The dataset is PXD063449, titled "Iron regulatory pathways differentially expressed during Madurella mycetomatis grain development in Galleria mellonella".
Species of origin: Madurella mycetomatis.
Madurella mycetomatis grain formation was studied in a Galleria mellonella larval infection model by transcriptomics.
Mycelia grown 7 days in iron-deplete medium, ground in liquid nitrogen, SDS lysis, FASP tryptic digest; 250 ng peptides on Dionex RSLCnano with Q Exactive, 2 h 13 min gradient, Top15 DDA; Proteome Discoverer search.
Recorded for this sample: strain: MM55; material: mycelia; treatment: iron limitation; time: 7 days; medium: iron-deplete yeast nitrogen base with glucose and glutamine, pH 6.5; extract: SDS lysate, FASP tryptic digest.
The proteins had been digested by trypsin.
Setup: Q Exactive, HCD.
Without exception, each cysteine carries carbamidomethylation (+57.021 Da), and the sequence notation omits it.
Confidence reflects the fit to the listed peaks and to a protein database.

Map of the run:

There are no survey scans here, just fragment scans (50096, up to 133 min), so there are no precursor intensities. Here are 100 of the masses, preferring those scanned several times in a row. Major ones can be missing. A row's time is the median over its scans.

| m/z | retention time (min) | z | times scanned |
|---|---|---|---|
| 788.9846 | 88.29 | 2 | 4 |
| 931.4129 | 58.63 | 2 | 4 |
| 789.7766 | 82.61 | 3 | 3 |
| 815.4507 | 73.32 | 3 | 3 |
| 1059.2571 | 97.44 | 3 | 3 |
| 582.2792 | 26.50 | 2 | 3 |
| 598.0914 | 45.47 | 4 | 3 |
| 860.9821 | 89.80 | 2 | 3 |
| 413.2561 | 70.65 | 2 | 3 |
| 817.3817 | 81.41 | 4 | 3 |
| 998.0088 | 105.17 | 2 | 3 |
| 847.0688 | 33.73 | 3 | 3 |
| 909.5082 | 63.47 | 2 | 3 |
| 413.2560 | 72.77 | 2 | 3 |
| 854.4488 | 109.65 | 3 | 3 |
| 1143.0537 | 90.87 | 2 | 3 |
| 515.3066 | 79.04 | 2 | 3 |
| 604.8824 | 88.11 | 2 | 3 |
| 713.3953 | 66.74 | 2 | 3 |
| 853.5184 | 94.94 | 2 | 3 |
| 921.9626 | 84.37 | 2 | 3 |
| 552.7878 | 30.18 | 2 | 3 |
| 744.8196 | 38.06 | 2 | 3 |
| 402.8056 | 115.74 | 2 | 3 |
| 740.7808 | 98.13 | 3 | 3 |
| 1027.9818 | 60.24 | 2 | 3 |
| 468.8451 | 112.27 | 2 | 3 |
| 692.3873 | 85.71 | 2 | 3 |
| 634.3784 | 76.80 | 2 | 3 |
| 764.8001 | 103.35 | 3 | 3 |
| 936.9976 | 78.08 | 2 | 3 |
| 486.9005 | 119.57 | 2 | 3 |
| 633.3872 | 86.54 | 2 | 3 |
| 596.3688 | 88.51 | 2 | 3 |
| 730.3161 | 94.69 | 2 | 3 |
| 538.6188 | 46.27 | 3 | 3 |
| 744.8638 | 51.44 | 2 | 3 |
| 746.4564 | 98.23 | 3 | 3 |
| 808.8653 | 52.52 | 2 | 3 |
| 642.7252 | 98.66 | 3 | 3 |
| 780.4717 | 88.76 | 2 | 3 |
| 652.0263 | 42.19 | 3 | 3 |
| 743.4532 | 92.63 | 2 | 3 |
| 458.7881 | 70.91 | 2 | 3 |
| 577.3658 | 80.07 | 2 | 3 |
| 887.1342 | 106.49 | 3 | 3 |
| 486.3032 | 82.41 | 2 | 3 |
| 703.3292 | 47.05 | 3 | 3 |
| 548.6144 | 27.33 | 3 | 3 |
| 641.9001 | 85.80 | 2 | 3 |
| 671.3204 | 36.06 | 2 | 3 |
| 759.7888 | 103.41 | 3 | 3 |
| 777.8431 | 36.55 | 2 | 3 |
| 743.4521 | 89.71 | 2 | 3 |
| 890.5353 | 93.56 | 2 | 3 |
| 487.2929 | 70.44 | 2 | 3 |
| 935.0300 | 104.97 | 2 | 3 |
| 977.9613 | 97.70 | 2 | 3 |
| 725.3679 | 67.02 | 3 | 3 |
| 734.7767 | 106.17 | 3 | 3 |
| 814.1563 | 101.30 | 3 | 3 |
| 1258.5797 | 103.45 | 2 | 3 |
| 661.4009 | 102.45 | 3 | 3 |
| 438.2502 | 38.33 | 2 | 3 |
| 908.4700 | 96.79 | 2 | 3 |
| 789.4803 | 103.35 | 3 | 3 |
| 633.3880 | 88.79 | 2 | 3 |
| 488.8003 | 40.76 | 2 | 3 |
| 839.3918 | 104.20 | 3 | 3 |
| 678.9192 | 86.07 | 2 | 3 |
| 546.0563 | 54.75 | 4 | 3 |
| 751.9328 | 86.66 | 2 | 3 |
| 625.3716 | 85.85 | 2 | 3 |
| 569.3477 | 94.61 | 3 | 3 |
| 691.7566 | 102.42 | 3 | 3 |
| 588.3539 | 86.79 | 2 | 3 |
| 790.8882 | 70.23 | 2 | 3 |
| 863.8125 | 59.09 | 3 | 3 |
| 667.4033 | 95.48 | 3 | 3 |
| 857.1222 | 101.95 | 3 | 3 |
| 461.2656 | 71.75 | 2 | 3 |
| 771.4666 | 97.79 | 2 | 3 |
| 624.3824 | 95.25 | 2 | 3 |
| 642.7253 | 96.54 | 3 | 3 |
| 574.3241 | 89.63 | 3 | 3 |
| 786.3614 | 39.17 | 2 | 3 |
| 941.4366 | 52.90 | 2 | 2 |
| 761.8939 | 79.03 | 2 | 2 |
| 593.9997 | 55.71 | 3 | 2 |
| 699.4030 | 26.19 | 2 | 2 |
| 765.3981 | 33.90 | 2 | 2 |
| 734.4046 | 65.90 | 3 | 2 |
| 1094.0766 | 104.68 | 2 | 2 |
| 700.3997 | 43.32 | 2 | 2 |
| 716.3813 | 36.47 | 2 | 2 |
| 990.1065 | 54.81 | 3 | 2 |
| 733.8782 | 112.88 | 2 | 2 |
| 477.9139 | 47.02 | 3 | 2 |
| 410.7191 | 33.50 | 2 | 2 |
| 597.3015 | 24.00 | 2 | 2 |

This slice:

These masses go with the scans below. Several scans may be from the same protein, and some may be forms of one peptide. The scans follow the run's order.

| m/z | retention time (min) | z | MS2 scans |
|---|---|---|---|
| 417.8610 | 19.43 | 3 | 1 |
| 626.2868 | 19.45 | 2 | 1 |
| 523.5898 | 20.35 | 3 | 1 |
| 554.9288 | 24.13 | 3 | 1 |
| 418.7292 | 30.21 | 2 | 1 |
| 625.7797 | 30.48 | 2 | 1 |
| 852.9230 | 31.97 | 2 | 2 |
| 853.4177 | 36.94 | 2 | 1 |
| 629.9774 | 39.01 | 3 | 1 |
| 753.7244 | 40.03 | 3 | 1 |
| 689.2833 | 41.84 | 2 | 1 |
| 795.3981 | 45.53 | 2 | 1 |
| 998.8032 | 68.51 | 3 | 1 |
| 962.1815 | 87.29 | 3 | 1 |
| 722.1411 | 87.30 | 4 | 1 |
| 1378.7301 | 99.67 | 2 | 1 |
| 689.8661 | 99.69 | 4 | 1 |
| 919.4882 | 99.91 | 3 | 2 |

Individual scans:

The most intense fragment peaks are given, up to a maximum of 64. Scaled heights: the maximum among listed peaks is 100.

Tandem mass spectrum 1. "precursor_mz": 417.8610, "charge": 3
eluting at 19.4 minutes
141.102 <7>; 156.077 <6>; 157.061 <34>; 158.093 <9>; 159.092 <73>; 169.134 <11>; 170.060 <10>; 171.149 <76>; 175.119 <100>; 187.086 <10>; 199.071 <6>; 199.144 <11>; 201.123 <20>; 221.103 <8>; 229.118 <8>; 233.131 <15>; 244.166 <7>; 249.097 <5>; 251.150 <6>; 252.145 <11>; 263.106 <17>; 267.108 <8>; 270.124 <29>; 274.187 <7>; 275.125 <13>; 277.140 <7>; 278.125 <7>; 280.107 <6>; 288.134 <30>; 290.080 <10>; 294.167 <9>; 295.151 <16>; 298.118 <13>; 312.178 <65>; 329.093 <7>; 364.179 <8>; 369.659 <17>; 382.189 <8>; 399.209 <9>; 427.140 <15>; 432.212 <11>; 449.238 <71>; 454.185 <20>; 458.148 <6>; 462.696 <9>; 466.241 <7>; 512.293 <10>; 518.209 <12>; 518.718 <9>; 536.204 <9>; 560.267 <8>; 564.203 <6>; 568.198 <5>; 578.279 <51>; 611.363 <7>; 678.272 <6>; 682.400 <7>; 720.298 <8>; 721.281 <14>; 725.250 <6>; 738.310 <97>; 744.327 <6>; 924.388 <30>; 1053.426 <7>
Rank 1: VVEWCEHHR 0.99
Protein: E3 ubiquitin ligase complex SCF subunit (MMYC01_207076, A0A175VVS4)
Ions assigned: y(1)-NH3 = 158.093 | imm(W) = 159.092 | a(2) = 171.149 | y(1) = 175.119 | b(2) = 199.144 | internal VE-CO = 201.123 | internal VE = 229.118 | internal EH-H2O = 249.097 | internal EH = 267.108 | internal HH = 275.125 | internal CE = 290.080 | y(2)-H2O = 294.167 | y(2)-NH3 = 295.151 | y(2) = 312.178 | y(5)(2+) = 369.659 | internal CEH = 427.140 | y(3)-NH3 = 432.212 | y(3) = 449.238 | y(6)-NH3(2+) = 454.185 | y(6)(2+) = 462.696 | y(7)-H2O(2+) = 518.209 | y(4)-H2O = 560.267 | y(4) = 578.279 | y(5)-H2O = 720.298 | y(5)-NH3 = 721.281 | y(5) = 738.310 | y(6) = 924.388 | y(7) = 1053.426

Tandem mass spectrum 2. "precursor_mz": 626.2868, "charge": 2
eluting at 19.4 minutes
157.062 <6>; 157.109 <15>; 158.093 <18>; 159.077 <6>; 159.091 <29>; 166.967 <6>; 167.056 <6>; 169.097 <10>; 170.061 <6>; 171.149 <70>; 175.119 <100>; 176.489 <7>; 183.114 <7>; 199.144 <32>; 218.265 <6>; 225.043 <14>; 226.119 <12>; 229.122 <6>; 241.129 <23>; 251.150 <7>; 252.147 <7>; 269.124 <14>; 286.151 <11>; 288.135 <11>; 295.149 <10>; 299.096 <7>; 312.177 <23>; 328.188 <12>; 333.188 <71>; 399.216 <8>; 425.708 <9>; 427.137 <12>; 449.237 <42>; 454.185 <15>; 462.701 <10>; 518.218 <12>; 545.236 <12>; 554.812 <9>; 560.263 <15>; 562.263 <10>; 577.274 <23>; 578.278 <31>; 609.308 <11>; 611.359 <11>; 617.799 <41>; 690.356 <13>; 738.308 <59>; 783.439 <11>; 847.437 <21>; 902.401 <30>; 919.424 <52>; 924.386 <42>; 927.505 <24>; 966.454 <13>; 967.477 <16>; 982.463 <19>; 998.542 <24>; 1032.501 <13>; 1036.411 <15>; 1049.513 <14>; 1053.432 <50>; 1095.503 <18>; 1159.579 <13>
Same neutral mass as scan 1, at another charge and at about the same time. Recurring here: scan 1's y(1), y(2), y(3), y(4), y(5), y(6), y(6)(2+) and y(7).
Rank 1: VVEWCEHHR 0.99
Protein: E3 ubiquitin ligase complex SCF subunit (MMYC01_207076, A0A175VVS4)
Ions assigned: y(1)-H2O = 157.109 | y(1)-NH3 = 158.093 | imm(W) = 159.091 | a(2) = 171.149 | y(1) = 175.119 | b(2) = 199.144 | y(2)-NH3 = 295.149 | y(2) = 312.177 | b(3) = 328.188 | internal CEH = 427.137 | y(3) = 449.237 | y(6)-NH3(2+) = 454.185 | y(6)(2+) = 462.701 | y(7)-H2O(2+) = 518.218 | y(4)-H2O = 560.263 | y(4) = 578.278 | y(5) = 738.308 | y(6) = 924.386 | y(7)-NH3 = 1036.411 | y(7) = 1053.432

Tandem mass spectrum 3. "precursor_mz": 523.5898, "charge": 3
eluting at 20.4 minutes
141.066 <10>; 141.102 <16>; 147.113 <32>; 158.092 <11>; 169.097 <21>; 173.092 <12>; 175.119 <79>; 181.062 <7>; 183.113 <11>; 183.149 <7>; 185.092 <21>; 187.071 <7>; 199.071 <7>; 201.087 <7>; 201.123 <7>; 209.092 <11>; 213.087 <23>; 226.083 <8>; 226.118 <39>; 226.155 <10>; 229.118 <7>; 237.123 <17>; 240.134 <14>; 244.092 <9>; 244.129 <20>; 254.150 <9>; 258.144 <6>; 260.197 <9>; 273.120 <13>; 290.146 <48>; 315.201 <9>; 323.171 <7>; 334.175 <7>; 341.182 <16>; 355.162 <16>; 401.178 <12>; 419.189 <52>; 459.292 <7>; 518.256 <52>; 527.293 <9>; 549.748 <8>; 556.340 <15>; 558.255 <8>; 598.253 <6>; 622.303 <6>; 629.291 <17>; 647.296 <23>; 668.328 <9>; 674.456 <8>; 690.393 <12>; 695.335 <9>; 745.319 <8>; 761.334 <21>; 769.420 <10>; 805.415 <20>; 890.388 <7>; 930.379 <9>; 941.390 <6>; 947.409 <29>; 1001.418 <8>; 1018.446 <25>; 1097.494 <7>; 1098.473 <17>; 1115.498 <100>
Rank 1: LPDKPAGENEVEDR 0.99
Protein: Periodic tryptophan protein 1 (MMYC01_204366, A0A175W6G0)
Ions assigned: internal PA-CO = 141.102 | y(1)-NH3 = 158.092 | internal PA = 169.097 | y(1) = 175.119 | a(2) = 183.149 | internal PD-CO = 185.092 | internal GE = 187.071 | internal EV-CO = 201.123 | internal PD = 213.087 | internal EN-H2O = 226.083 | internal PAG = 226.118 | internal KP = 226.155 | internal EV = 229.118 | internal EN = 244.092 | internal DK = 244.129 | y(2)-NH3 = 273.120 | y(2) = 290.146 | internal PDK = 341.182 | internal PAGE = 355.162 | y(3)-H2O = 401.178 | y(3) = 419.189 | y(4) = 518.256 | y(10)-NH3(2+) = 549.748 | y(10)(2+) = 558.255 | y(11)(2+) = 622.303 | y(5)-H2O = 629.291 | y(5) = 647.296 | y(6) = 761.334 | y(7) = 890.388 | y(8)-NH3 = 930.379 | y(8) = 947.409 | y(9)-NH3 = 1001.418 | y(9) = 1018.446 | y(10)-H2O = 1097.494 | y(10)-NH3 = 1098.473 | y(10) = 1115.498

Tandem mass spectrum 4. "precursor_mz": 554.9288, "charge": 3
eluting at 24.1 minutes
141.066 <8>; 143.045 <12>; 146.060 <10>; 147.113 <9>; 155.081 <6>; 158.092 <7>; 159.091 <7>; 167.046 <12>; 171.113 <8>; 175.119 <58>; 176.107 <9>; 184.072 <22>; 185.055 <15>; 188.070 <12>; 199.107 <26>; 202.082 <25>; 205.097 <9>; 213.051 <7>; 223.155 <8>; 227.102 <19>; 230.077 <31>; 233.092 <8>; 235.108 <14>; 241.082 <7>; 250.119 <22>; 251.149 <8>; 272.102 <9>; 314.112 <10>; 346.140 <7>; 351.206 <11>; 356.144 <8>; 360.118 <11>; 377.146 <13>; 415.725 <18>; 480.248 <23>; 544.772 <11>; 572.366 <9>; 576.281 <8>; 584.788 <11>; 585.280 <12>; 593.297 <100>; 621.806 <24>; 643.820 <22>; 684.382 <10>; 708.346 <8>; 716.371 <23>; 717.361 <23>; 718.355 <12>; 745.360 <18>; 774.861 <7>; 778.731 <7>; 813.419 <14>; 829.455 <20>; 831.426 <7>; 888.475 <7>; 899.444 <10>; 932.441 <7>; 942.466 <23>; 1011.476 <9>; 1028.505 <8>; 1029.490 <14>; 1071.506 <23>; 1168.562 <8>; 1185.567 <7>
Rank 1: NDFTPEEEEQIRR 0.99
Protein: E3 ubiquitin ligase complex SCF subunit (MMYC01_207076, A0A175VVS4)
Ions assigned: y(1)-NH3 = 158.092 | internal TP-CO = 171.113 | y(1) = 175.119 | internal TP = 199.107 | a(2) = 202.082 | b(2)-NH3 = 213.051 | internal PE = 227.102 | b(2) = 230.077 | y(5)(2+) = 351.206 | internal PEE = 356.144 | b(3)-NH3 = 360.118 | b(3) = 377.146 | y(6)(2+) = 415.725 | y(7)(2+) = 480.248 | y(8)(2+) = 544.772 | y(4) = 572.366 | y(9)-NH3(2+) = 584.788 | y(9)(2+) = 593.297 | y(10)(2+) = 643.820 | y(5)-NH3 = 684.382 | y(11)-H2O(2+) = 708.346 | y(11)(2+) = 717.361 | y(12)(2+) = 774.861 | y(6)-NH3 = 813.419 | y(7)-NH3 = 942.466 | y(8)-NH3 = 1071.506 | y(9)-NH3 = 1168.562

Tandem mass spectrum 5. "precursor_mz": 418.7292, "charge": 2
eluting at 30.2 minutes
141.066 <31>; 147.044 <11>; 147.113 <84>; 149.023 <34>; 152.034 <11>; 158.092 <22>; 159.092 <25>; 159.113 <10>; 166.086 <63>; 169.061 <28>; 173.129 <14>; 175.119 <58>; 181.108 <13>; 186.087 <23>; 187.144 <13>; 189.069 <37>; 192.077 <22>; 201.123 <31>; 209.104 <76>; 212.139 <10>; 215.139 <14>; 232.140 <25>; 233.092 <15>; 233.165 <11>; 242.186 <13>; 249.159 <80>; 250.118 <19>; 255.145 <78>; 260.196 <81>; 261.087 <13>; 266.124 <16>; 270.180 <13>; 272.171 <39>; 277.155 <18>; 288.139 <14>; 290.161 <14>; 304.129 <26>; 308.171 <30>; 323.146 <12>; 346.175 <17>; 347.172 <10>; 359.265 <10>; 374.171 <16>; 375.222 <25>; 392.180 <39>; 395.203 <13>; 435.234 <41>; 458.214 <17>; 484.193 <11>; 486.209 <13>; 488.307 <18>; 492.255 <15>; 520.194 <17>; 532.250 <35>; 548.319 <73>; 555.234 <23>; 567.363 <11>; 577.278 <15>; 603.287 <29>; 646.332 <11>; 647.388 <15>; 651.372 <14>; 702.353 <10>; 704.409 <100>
Rank 1: ANYLDIK 0.98
Protein: E3 ubiquitin ligase complex SCF subunit (MMYC01_207076, A0A175VVS4)
Ions assigned: y(1) = 147.113 | a(2) = 158.092 | b(2)-NH3 = 169.061 | b(2) = 186.087 | y(2)-H2O = 242.186 | y(2) = 260.196 | y(3) = 375.222 | y(4) = 488.307 | y(5) = 651.372

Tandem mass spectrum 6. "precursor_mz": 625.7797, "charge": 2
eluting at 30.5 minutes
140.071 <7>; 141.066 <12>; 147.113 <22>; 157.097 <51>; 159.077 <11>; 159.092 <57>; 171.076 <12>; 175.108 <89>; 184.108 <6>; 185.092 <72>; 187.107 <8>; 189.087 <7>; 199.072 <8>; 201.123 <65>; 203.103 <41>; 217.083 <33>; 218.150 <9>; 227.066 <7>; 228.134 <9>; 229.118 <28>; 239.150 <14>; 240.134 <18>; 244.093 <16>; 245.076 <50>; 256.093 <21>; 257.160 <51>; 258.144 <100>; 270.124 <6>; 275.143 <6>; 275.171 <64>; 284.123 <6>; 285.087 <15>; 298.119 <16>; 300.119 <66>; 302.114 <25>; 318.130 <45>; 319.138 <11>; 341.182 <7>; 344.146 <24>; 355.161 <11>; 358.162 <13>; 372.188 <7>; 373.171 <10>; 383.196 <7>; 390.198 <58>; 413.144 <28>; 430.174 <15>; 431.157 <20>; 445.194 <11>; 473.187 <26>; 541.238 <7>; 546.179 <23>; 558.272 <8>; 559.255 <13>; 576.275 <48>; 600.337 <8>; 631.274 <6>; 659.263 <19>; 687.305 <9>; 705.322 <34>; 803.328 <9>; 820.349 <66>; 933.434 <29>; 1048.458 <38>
Rank 1: TTDIDEWDQK 0.99
Protein: E3 ubiquitin ligase complex SCF subunit (MMYC01_207076, A0A175VVS4)
Ions assigned: y(1) = 147.113 | imm(W) = 159.092 | a(2) = 175.108 | b(2)-H2O = 185.092 | internal TD-CO = 189.087 | internal TD-H2O = 199.072 | internal DI-CO = 201.123 | b(2) = 203.103 | internal TD = 217.083 | internal DE-H2O = 227.066 | internal DI = 229.118 | internal DQ = 244.093 | internal DE = 245.076 | y(2)-H2O = 257.160 | y(2)-NH3 = 258.144 | y(2) = 275.171 | b(3)-H2O = 300.119 | internal WD = 302.114 | b(3) = 318.130 | internal DID = 344.146 | internal IDE = 358.162 | y(3)-H2O = 372.188 | y(3)-NH3 = 373.171 | y(3) = 390.198 | internal DEW-H2O = 413.144 | internal WDQ = 430.174 | internal DEW = 431.157 | internal TDID = 445.194 | internal DIDE = 473.187 | internal DEWD = 546.179 | y(4)-H2O = 558.272 | y(4)-NH3 = 559.255 | y(4) = 576.275 | y(5)-H2O = 687.305 | y(5) = 705.322 | y(6)-NH3 = 803.328 | y(6) = 820.349 | y(7) = 933.434 | y(8) = 1048.458

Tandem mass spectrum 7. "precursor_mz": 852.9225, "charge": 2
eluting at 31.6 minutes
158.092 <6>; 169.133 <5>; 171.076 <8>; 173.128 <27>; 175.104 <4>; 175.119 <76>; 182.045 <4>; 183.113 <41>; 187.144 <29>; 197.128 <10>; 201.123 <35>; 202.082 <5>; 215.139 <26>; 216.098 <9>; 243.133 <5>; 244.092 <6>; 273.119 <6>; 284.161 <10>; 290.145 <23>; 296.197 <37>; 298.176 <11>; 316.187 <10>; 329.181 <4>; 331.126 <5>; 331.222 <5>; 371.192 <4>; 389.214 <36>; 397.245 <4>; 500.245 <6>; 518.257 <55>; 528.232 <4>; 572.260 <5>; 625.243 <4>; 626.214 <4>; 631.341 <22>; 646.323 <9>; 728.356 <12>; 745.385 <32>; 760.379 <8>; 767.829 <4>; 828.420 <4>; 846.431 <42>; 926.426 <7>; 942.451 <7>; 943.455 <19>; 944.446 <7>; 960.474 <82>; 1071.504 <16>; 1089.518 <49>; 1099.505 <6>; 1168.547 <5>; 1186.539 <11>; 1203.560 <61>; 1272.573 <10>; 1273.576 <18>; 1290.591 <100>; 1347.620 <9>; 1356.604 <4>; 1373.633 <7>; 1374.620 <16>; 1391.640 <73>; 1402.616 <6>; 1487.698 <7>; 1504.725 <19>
Rank 1: VTLTSNENTNIEVDR 0.99
Protein: E3 ubiquitin ligase complex SCF subunit (MMYC01_207076, A0A175VVS4)
Ions assigned: y(1)-NH3 = 158.092 | a(2) = 173.128 | y(1) = 175.119 | b(2)-H2O = 183.113 | internal TL-CO = 187.144 | internal TL-H2O = 197.128 | b(2) = 201.123 | internal SN = 202.082 | internal TL = 215.139 | internal NT = 216.098 | internal IE = 243.133 | internal NE = 244.092 | y(2)-NH3 = 273.119 | y(2) = 290.145 | b(3)-H2O = 296.197 | internal TLT-H2O = 298.176 | internal TLT = 316.187 | internal TNI = 329.181 | internal SNE = 331.126 | y(3) = 389.214 | b(4)-H2O = 397.245 | y(4)-H2O = 500.245 | y(4) = 518.257 | y(5) = 631.341 | y(7)-H2O = 828.420 | y(7) = 846.431 | b(9)-H2O = 942.451 | y(9)-H2O = 1071.504 | y(9) = 1089.518 | y(10)-NH3 = 1186.539 | y(10) = 1203.560 | y(11)-H2O = 1272.573 | y(11)-NH3 = 1273.576 | y(11) = 1290.591 | y(12)-H2O = 1373.633 | y(12)-NH3 = 1374.620 | y(12) = 1391.640 | y(13)-NH3 = 1487.698 | y(13) = 1504.725

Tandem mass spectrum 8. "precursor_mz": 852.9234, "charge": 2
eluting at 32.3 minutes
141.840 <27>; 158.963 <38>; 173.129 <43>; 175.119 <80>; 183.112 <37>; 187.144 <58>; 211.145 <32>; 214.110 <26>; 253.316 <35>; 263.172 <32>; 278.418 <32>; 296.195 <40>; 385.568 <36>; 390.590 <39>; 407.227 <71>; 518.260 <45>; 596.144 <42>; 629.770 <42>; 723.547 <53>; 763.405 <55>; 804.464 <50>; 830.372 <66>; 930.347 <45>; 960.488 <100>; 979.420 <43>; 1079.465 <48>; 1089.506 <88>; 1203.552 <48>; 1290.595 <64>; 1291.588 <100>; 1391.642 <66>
The same precursor as scan 7. Recurring here: that scan's y(1), y(4), y(9), y(10), y(11) and y(12).
Rank 1: VTLTSNENTNIEVDR 0.99
Protein: E3 ubiquitin ligase complex SCF subunit (MMYC01_207076, A0A175VVS4)
Ions assigned: a(2) = 173.129 | y(1) = 175.119 | b(2)-H2O = 183.112 | b(3)-H2O = 296.195 | y(4) = 518.260 | y(8) = 960.488 | y(9) = 1089.506 | y(10) = 1203.552 | y(11) = 1290.595 | y(11) M+1 = 1291.588 | y(12) = 1391.642

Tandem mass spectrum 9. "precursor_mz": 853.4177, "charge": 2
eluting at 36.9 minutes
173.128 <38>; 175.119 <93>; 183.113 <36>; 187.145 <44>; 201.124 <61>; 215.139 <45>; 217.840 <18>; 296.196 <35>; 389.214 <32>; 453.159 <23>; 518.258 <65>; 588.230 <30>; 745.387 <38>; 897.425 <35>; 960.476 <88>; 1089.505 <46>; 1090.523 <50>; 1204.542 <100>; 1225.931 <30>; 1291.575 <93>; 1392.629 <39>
Relative to scan 8, this peptide measures about 0.99 Da heavier. Shared peaks include that scan's y(1), y(4) and y(8). Moved by the same mass: that scan's y(10) to 1204.542, y(11) to 1291.575, y(12) to 1392.629.
Rank 1: VTLTSN(deam)ENTNIEVDR 0.99
Protein: E3 ubiquitin ligase complex SCF subunit (MMYC01_207076, A0A175VVS4)
Ions assigned: a(2) = 173.128 | y(1) = 175.119 | b(2)-H2O = 183.113 | internal TL-CO = 187.145 | b(2) = 201.124 | internal TL = 215.139 | b(3)-H2O = 296.196 | y(3) = 389.214 | y(4) = 518.258 | y(6) = 745.387 | y(8) = 960.476 | y(10) = 1204.542 | y(11) = 1291.575 | y(12) = 1392.629

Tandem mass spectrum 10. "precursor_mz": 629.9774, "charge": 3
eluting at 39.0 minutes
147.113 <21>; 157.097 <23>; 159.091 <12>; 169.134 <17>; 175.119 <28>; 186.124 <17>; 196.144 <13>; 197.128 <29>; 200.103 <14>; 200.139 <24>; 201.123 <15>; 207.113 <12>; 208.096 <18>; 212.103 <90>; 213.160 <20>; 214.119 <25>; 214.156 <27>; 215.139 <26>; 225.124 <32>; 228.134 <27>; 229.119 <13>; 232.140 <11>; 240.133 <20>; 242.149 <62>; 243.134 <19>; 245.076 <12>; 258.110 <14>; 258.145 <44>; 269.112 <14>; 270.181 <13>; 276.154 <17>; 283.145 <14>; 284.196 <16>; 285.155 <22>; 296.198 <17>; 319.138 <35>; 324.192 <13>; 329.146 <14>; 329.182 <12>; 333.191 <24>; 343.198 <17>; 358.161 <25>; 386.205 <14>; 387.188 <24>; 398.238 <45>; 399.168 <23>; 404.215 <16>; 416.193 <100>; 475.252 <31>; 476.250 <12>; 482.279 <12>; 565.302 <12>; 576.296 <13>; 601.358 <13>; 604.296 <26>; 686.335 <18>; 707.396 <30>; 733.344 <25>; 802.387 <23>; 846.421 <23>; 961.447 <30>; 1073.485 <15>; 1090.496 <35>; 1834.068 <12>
Rank 1: LQLEDAKEDLEEAQEK 0.99
Protein: Periodic tryptophan protein 1 (MMYC01_204366, A0A175W6G0)
Ions assigned: y(1) = 147.113 | a(2) = 214.156 | b(2)-NH3 = 225.124 | b(2) = 242.149 | y(2)-H2O = 258.145 | y(2) = 276.154 | internal EAQ = 329.146 | internal AKE = 329.182 | y(6)-H2O(2+) = 358.161 | y(3)-H2O = 386.205 | y(3)-NH3 = 387.188 | y(3) = 404.215 | y(4) = 475.252 | y(5) = 604.296 | y(6) = 733.344 | y(7) = 846.421 | y(8) = 961.447 | y(9) = 1090.496

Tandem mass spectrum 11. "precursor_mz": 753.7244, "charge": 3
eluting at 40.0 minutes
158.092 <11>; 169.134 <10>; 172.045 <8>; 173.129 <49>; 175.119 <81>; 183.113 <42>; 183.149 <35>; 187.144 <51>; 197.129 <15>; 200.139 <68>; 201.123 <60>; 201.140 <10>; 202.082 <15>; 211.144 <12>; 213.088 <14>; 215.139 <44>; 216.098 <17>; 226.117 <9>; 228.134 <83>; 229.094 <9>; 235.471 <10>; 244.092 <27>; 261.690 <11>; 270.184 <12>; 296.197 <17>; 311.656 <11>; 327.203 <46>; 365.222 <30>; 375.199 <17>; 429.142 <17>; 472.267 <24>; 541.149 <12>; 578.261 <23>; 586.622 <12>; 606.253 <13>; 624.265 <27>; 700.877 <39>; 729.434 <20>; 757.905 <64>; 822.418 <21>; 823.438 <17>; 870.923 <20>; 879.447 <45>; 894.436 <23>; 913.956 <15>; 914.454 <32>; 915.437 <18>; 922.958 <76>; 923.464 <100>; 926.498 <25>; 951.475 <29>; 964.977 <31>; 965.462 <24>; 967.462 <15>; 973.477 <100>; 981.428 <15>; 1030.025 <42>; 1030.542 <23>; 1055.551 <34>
Rank 1: VTLTSNENTNIEVDRVVAER 0.99
Protein: E3 ubiquitin ligase complex SCF subunit (MMYC01_207076, A0A175VVS4)
Ions assigned: y(1)-NH3 = 158.092 | a(2) = 173.129 | y(1) = 175.119 | b(2)-H2O = 183.113 | internal TL-CO = 187.144 | internal TL-H2O = 197.129 | internal NI-CO = 200.139 | b(2) = 201.123 | internal SN = 202.082 | internal TL = 215.139 | internal NT = 216.098 | internal NI = 228.134 | internal NE = 244.092 | internal VVA = 270.184 | b(3)-H2O = 296.197 | y(6)(2+) = 365.222 | y(3) = 375.199 | y(8)(2+) = 472.267 | y(12)(2+) = 700.877 | y(6) = 729.434 | y(13)(2+) = 757.905 | y(14)(2+) = 822.418 | y(15)-NH3(2+) = 870.923 | y(15)(2+) = 879.447 | y(16)-H2O(2+) = 913.956 | y(16)-NH3(2+) = 914.454 | y(16)(2+) = 922.958 | y(16)(2+) M+1 = 923.464 | y(8)-NH3 = 926.498 | y(17)-NH3(2+) = 964.977 | y(17)(2+) = 973.477 | y(18)(2+) = 1030.025 | y(9)-NH3 = 1055.551

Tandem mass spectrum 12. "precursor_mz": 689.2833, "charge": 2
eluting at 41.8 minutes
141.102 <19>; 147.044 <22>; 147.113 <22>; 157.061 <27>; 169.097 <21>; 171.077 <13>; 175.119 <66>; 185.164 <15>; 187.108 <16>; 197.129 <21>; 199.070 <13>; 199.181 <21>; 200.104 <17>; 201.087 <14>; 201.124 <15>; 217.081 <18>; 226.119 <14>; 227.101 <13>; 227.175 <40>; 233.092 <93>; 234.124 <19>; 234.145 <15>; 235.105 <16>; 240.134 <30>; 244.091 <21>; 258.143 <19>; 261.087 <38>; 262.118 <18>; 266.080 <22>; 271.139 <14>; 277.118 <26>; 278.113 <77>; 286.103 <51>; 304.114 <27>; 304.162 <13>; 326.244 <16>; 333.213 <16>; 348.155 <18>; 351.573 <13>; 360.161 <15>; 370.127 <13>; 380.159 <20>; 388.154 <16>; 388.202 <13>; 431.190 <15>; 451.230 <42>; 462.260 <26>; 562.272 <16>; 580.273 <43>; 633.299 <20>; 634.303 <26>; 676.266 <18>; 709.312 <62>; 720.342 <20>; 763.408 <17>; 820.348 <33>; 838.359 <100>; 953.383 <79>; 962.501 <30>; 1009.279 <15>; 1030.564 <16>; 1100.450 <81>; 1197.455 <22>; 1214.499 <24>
Rank 1: YNFDEEEFER 0.99
Protein: Periodic tryptophan protein 1 (MMYC01_204366, A0A175W6G0)
Ions assigned: y(1) = 175.119 | b(2)-NH3 = 261.087 | b(2) = 278.113 | y(2) = 304.162 | y(3) = 451.230 | y(4) = 580.273 | y(5) = 709.312 | y(6)-H2O = 820.348 | y(6) = 838.359 | y(7) = 953.383 | y(8) = 1100.450 | y(9) = 1214.499

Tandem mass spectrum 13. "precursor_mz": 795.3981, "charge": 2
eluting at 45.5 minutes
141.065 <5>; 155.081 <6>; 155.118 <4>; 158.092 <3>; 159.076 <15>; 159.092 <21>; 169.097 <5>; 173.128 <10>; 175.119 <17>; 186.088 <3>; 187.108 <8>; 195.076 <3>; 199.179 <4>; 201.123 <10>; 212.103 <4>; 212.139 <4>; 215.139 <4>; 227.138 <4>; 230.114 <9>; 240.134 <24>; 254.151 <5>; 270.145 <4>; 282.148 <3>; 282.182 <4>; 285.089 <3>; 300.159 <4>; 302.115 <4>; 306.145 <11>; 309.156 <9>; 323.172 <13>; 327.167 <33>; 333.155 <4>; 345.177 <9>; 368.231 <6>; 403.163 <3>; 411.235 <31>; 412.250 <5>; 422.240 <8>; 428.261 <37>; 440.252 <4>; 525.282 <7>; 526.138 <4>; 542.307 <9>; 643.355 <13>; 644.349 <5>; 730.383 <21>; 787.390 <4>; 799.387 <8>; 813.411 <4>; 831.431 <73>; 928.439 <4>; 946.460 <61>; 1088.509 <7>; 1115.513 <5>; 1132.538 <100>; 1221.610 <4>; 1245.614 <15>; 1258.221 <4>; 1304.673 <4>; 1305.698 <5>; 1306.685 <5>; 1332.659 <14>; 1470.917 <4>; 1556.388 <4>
Rank 1: GTVSIWDTSTNPGVR 0.99
Protein: Periodic tryptophan protein 1 (MMYC01_204366, A0A175W6G0)
Ions assigned: b(2)-H2O = 141.065 | internal PG = 155.081 | y(1)-NH3 = 158.092 | b(2) = 159.076 | imm(W) = 159.092 | internal VS-H2O = 169.097 | internal TV-CO = 173.128 | y(1) = 175.119 | internal VS = 187.108 | internal TV = 201.123 | internal NP = 212.103 | b(3)-H2O = 240.134 | internal PGV = 254.151 | internal WD = 302.115 | b(4)-H2O = 327.167 | b(4) = 345.177 | internal WDT = 403.163 | y(4)-NH3 = 411.235 | y(4) = 428.261 | b(5)-H2O = 440.252 | y(5)-NH3 = 525.282 | y(5) = 542.307 | y(6) = 643.355 | b(6) = 644.349 | y(7) = 730.383 | y(8)-H2O = 813.411 | y(8) = 831.431 | y(9)-H2O = 928.439 | y(9) = 946.460 | y(10)-NH3 = 1115.513 | y(10) = 1132.538 | y(11) = 1245.614 | y(12) = 1332.659

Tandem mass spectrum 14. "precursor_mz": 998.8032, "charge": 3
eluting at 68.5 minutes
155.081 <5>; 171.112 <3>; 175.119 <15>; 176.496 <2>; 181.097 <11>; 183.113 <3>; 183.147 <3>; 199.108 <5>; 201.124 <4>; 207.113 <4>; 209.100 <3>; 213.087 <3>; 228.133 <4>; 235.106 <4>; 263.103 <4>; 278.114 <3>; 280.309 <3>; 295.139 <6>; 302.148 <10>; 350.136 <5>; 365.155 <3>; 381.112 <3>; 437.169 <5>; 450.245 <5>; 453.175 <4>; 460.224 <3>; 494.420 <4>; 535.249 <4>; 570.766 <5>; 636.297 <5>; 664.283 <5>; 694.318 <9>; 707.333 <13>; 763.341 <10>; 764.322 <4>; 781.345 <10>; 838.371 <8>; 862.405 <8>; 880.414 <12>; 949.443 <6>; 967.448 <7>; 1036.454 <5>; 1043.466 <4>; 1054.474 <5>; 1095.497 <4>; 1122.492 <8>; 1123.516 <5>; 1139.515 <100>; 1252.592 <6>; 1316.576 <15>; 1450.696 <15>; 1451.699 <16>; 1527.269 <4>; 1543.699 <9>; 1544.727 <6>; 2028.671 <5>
Rank 1: LQAHDESVSSFDLNPTIPGFMATGSTDR selected as M+1 0.99
Protein: Periodic tryptophan protein 1 (MMYC01_204366, A0A175W6G0)
Ions assigned: internal PG = 155.081 | internal PT-CO = 171.112 | y(1) = 175.119 | internal PT-H2O = 181.097 | internal PT = 199.108 | internal SF-CO = 207.113 | internal LN = 228.133 | internal SF = 235.106 | internal FD = 263.103 | internal PGF = 302.148 | internal SFD = 350.136 | internal SSFD = 437.169 | b(4) = 450.245 | internal AHDE = 453.175 | y(5) = 535.249 | y(6) = 636.297 | b(6) = 694.318 | y(7) = 707.333 | b(7)-H2O = 763.341 | b(7)-NH3 = 764.322 | b(7) = 781.345 | y(8) = 838.371 | b(8)-H2O = 862.405 | b(8) = 880.414 | b(9)-H2O = 949.443 | b(9) = 967.448 | b(10) = 1054.474 | y(11)-NH3 = 1122.492 | y(11) = 1139.515 | y(12) = 1252.592 | b(12) = 1316.576 | y(14) = 1450.696 | y(14) M+1 = 1451.699 | b(14) = 1543.699

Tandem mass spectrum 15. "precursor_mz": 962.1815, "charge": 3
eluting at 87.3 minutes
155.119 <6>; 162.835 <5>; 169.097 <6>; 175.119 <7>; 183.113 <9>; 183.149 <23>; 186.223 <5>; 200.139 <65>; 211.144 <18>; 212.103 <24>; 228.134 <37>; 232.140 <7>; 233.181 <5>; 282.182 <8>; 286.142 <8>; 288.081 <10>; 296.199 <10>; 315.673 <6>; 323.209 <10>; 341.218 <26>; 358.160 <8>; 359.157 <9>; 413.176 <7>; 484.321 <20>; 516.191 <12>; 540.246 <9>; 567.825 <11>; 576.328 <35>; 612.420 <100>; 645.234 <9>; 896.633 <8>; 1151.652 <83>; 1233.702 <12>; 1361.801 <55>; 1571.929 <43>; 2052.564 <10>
Rank 1: NLLEDLGDDVASAPIPIPNVNDPVLRK 0.60
Protein: E3 ubiquitin ligase complex SCF subunit (MMYC01_207076, A0A175VVS4), if the peptide is right
Ions assigned: internal AP = 169.097 | internal PI-CO = 183.149 | a(2) = 200.139 | internal PI = 211.144 | internal PN = 212.103 | b(2) = 228.134 | internal API = 282.182 | internal DLG = 286.142 | internal GDD = 288.081 | b(3)-H2O = 323.209 | b(3) = 341.218 | internal LED = 358.160 | y(10)(2+) = 576.328 | y(5) = 612.420 | y(10) = 1151.652 | y(12) = 1361.801 | y(14) = 1571.929

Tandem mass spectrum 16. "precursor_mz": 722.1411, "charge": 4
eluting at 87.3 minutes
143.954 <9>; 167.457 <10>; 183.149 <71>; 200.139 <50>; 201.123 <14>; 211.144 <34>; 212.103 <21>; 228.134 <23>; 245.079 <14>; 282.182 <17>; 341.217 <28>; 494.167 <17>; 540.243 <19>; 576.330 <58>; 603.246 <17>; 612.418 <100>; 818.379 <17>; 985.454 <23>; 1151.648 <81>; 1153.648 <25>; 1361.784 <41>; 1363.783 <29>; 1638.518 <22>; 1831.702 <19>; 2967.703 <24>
Rank 1: NLLEDLGDDVASAPIPIPNVNDPVLRK selected as M+1 0.60
Protein: E3 ubiquitin ligase complex SCF subunit (MMYC01_207076, A0A175VVS4), if the peptide is right
Ions assigned: internal PI-CO = 183.149 | a(2) = 200.139 | internal PI = 211.144 | internal PN = 212.103 | b(2) = 228.134 | internal ED = 245.079 | internal API = 282.182 | b(3) = 341.217 | internal PNVND = 540.243 | y(10)(2+) = 576.330 | y(5) = 612.418 | b(9) = 985.454 | y(10) = 1151.648 | y(12) = 1361.784

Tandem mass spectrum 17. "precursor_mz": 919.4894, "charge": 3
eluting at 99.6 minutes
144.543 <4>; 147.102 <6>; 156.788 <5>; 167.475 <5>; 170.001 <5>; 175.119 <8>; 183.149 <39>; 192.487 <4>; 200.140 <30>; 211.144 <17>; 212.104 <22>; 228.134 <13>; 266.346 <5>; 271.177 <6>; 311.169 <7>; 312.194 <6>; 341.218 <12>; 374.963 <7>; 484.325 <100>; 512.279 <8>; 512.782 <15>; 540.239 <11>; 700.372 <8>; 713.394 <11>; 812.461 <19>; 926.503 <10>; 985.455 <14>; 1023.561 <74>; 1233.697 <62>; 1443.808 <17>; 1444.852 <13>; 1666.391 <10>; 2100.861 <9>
Rank 1: NLLEDLGDDVASAPIPIPNVNDPVLR 0.90
Protein: E3 ubiquitin ligase complex SCF subunit (MMYC01_207076, A0A175VVS4)
Ions assigned: y(1) = 175.119 | internal PI-CO = 183.149 | a(2) = 200.140 | internal PI = 211.144 | internal PN = 212.104 | b(2) = 228.134 | y(2)-NH3 = 271.177 | internal PNV = 311.169 | b(3) = 341.218 | y(4) = 484.325 | y(9)(2+) = 512.279 | internal PNVND = 540.239 | y(6) = 713.394 | y(7) = 812.461 | y(8) = 926.503 | b(9) = 985.455 | y(9) = 1023.561 | y(11) = 1233.697

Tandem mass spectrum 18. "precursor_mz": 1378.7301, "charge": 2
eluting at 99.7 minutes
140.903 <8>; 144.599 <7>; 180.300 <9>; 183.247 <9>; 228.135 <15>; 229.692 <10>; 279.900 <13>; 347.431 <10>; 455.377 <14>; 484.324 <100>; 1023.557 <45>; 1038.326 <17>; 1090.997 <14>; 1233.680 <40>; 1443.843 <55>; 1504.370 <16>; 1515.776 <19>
The same neutral mass as scan 17, at another charge and at about the same time. Recurring here: scan 17's b(2), y(4), y(9) and y(11).
Rank 1: NLLEDLGDDVASAPIPIPNVNDPVLR 0.60
Protein: E3 ubiquitin ligase complex SCF subunit (MMYC01_207076, A0A175VVS4), if the peptide is right
Ions assigned: b(2) = 228.135 | y(4) = 484.324 | y(9) = 1023.557 | y(11) = 1233.680 | y(13) = 1443.843

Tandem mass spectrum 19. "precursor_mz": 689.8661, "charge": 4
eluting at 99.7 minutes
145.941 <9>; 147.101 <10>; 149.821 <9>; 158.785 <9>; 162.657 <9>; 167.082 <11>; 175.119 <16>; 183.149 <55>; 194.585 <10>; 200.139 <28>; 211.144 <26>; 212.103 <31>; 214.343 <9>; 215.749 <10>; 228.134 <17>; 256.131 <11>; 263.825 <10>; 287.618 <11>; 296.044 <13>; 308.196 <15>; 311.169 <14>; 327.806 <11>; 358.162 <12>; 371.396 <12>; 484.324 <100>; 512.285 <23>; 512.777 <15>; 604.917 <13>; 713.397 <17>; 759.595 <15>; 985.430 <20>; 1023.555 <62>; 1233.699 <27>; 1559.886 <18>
Same neutral mass as scan 17, at another charge and at about the same time. The peaks in common include that scan's b(2), y(1), y(4), y(6), y(9), y(9)(2+) and y(11).
Rank 1: NLLEDLGDDVASAPIPIPNVNDPVLR 0.90
Protein: E3 ubiquitin ligase complex SCF subunit (MMYC01_207076, A0A175VVS4)
Ions assigned: y(1) = 175.119 | internal PI-CO = 183.149 | a(2) = 200.139 | internal PI = 211.144 | internal PN = 212.103 | b(2) = 228.134 | internal SAP = 256.131 | internal PIP = 308.196 | internal PNV = 311.169 | internal LED = 358.162 | y(4) = 484.324 | y(9)(2+) = 512.285 | y(6) = 713.397 | b(9) = 985.430 | y(9) = 1023.555 | y(11) = 1233.699

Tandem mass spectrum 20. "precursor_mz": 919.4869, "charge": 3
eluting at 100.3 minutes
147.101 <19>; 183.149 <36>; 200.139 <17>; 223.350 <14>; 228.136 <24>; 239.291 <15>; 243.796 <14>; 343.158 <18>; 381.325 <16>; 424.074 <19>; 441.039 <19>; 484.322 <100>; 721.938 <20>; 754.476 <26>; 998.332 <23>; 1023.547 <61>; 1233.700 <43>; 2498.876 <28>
The same neutral mass as scan 19, at another charge. Shared peaks include that scan's b(2), y(4), y(9) and y(11).
Rank 1: NLLEDLGDDVASAPIPIPNVNDPVLR 0.60
Protein: E3 ubiquitin ligase complex SCF subunit (MMYC01_207076, A0A175VVS4), if the peptide is right
Ions assigned: a(2) = 200.139 | b(2) = 228.136 | y(4) = 484.322 | y(9) = 1023.547 | y(11) = 1233.700

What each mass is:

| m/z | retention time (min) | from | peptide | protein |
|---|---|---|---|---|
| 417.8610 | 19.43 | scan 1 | VVEWCEHHR | E3 ubiquitin ligase complex SCF subunit (A0A175VVS4) |
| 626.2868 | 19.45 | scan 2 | VVEWCEHHR | E3 ubiquitin ligase complex SCF subunit (A0A175VVS4) |
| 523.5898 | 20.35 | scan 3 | LPDKPAGENEVEDR | Periodic tryptophan protein 1 (A0A175W6G0) |
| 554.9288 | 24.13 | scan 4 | NDFTPEEEEQIRR | E3 ubiquitin ligase complex SCF subunit (A0A175VVS4) |
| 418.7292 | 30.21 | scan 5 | ANYLDIK | E3 ubiquitin ligase complex SCF subunit (A0A175VVS4) |
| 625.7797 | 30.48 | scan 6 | TTDIDEWDQK | E3 ubiquitin ligase complex SCF subunit (A0A175VVS4) |
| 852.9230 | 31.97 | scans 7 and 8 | VTLTSNENTNIEVDR | E3 ubiquitin ligase complex SCF subunit (A0A175VVS4) |
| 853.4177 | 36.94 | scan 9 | VTLTSN(deam)ENTNIEVDR | E3 ubiquitin ligase complex SCF subunit (A0A175VVS4) |
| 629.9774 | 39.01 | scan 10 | LQLEDAKEDLEEAQEK | Periodic tryptophan protein 1 (A0A175W6G0) |
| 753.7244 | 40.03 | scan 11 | VTLTSNENTNIEVDRVVAER | E3 ubiquitin ligase complex SCF subunit (A0A175VVS4) |
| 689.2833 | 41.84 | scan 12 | YNFDEEEFER | Periodic tryptophan protein 1 (A0A175W6G0) |
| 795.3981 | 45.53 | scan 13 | GTVSIWDTSTNPGVR | Periodic tryptophan protein 1 (A0A175W6G0) |
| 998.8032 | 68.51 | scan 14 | LQAHDESVSSFDLNPTIPGFMATGSTDR selected as M+1 | Periodic tryptophan protein 1 (A0A175W6G0) |
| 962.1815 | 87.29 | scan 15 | NLLEDLGDDVASAPIPIPNVNDPVLRK (uncertain) | E3 ubiquitin ligase complex SCF subunit (A0A175VVS4), if the peptide is right |
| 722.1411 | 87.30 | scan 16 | NLLEDLGDDVASAPIPIPNVNDPVLRK selected as M+1 (uncertain) | E3 ubiquitin ligase complex SCF subunit (A0A175VVS4), if the peptide is right |
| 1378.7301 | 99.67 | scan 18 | NLLEDLGDDVASAPIPIPNVNDPVLR (uncertain) | E3 ubiquitin ligase complex SCF subunit (A0A175VVS4), if the peptide is right |
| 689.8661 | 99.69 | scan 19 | NLLEDLGDDVASAPIPIPNVNDPVLR | E3 ubiquitin ligase complex SCF subunit (A0A175VVS4) |
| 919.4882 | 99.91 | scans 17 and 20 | NLLEDLGDDVASAPIPIPNVNDPVLR | E3 ubiquitin ligase complex SCF subunit (A0A175VVS4) |

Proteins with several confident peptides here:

- Scans 1, 2, 4, 5, 6, 7, 8, 9, 11, 17 and 19: 7 peptides of E3 ubiquitin ligase complex SCF subunit (MMYC01_207076, A0A175VVS4). These scans cover residues 10-29, 35-60, 62-70, 87-96, 112-118 and 148-160 of its 168 residues. Scans 15, 16, 18 and 20 may belong here too.
- Scans 3, 10, 12, 13 and 14: 5 peptides of Periodic tryptophan protein 1 (MMYC01_204366, A0A175W6G0). These scans cover residues 22-31, 38-53, 369-396, 443-457 and 464-477 of its 512 residues.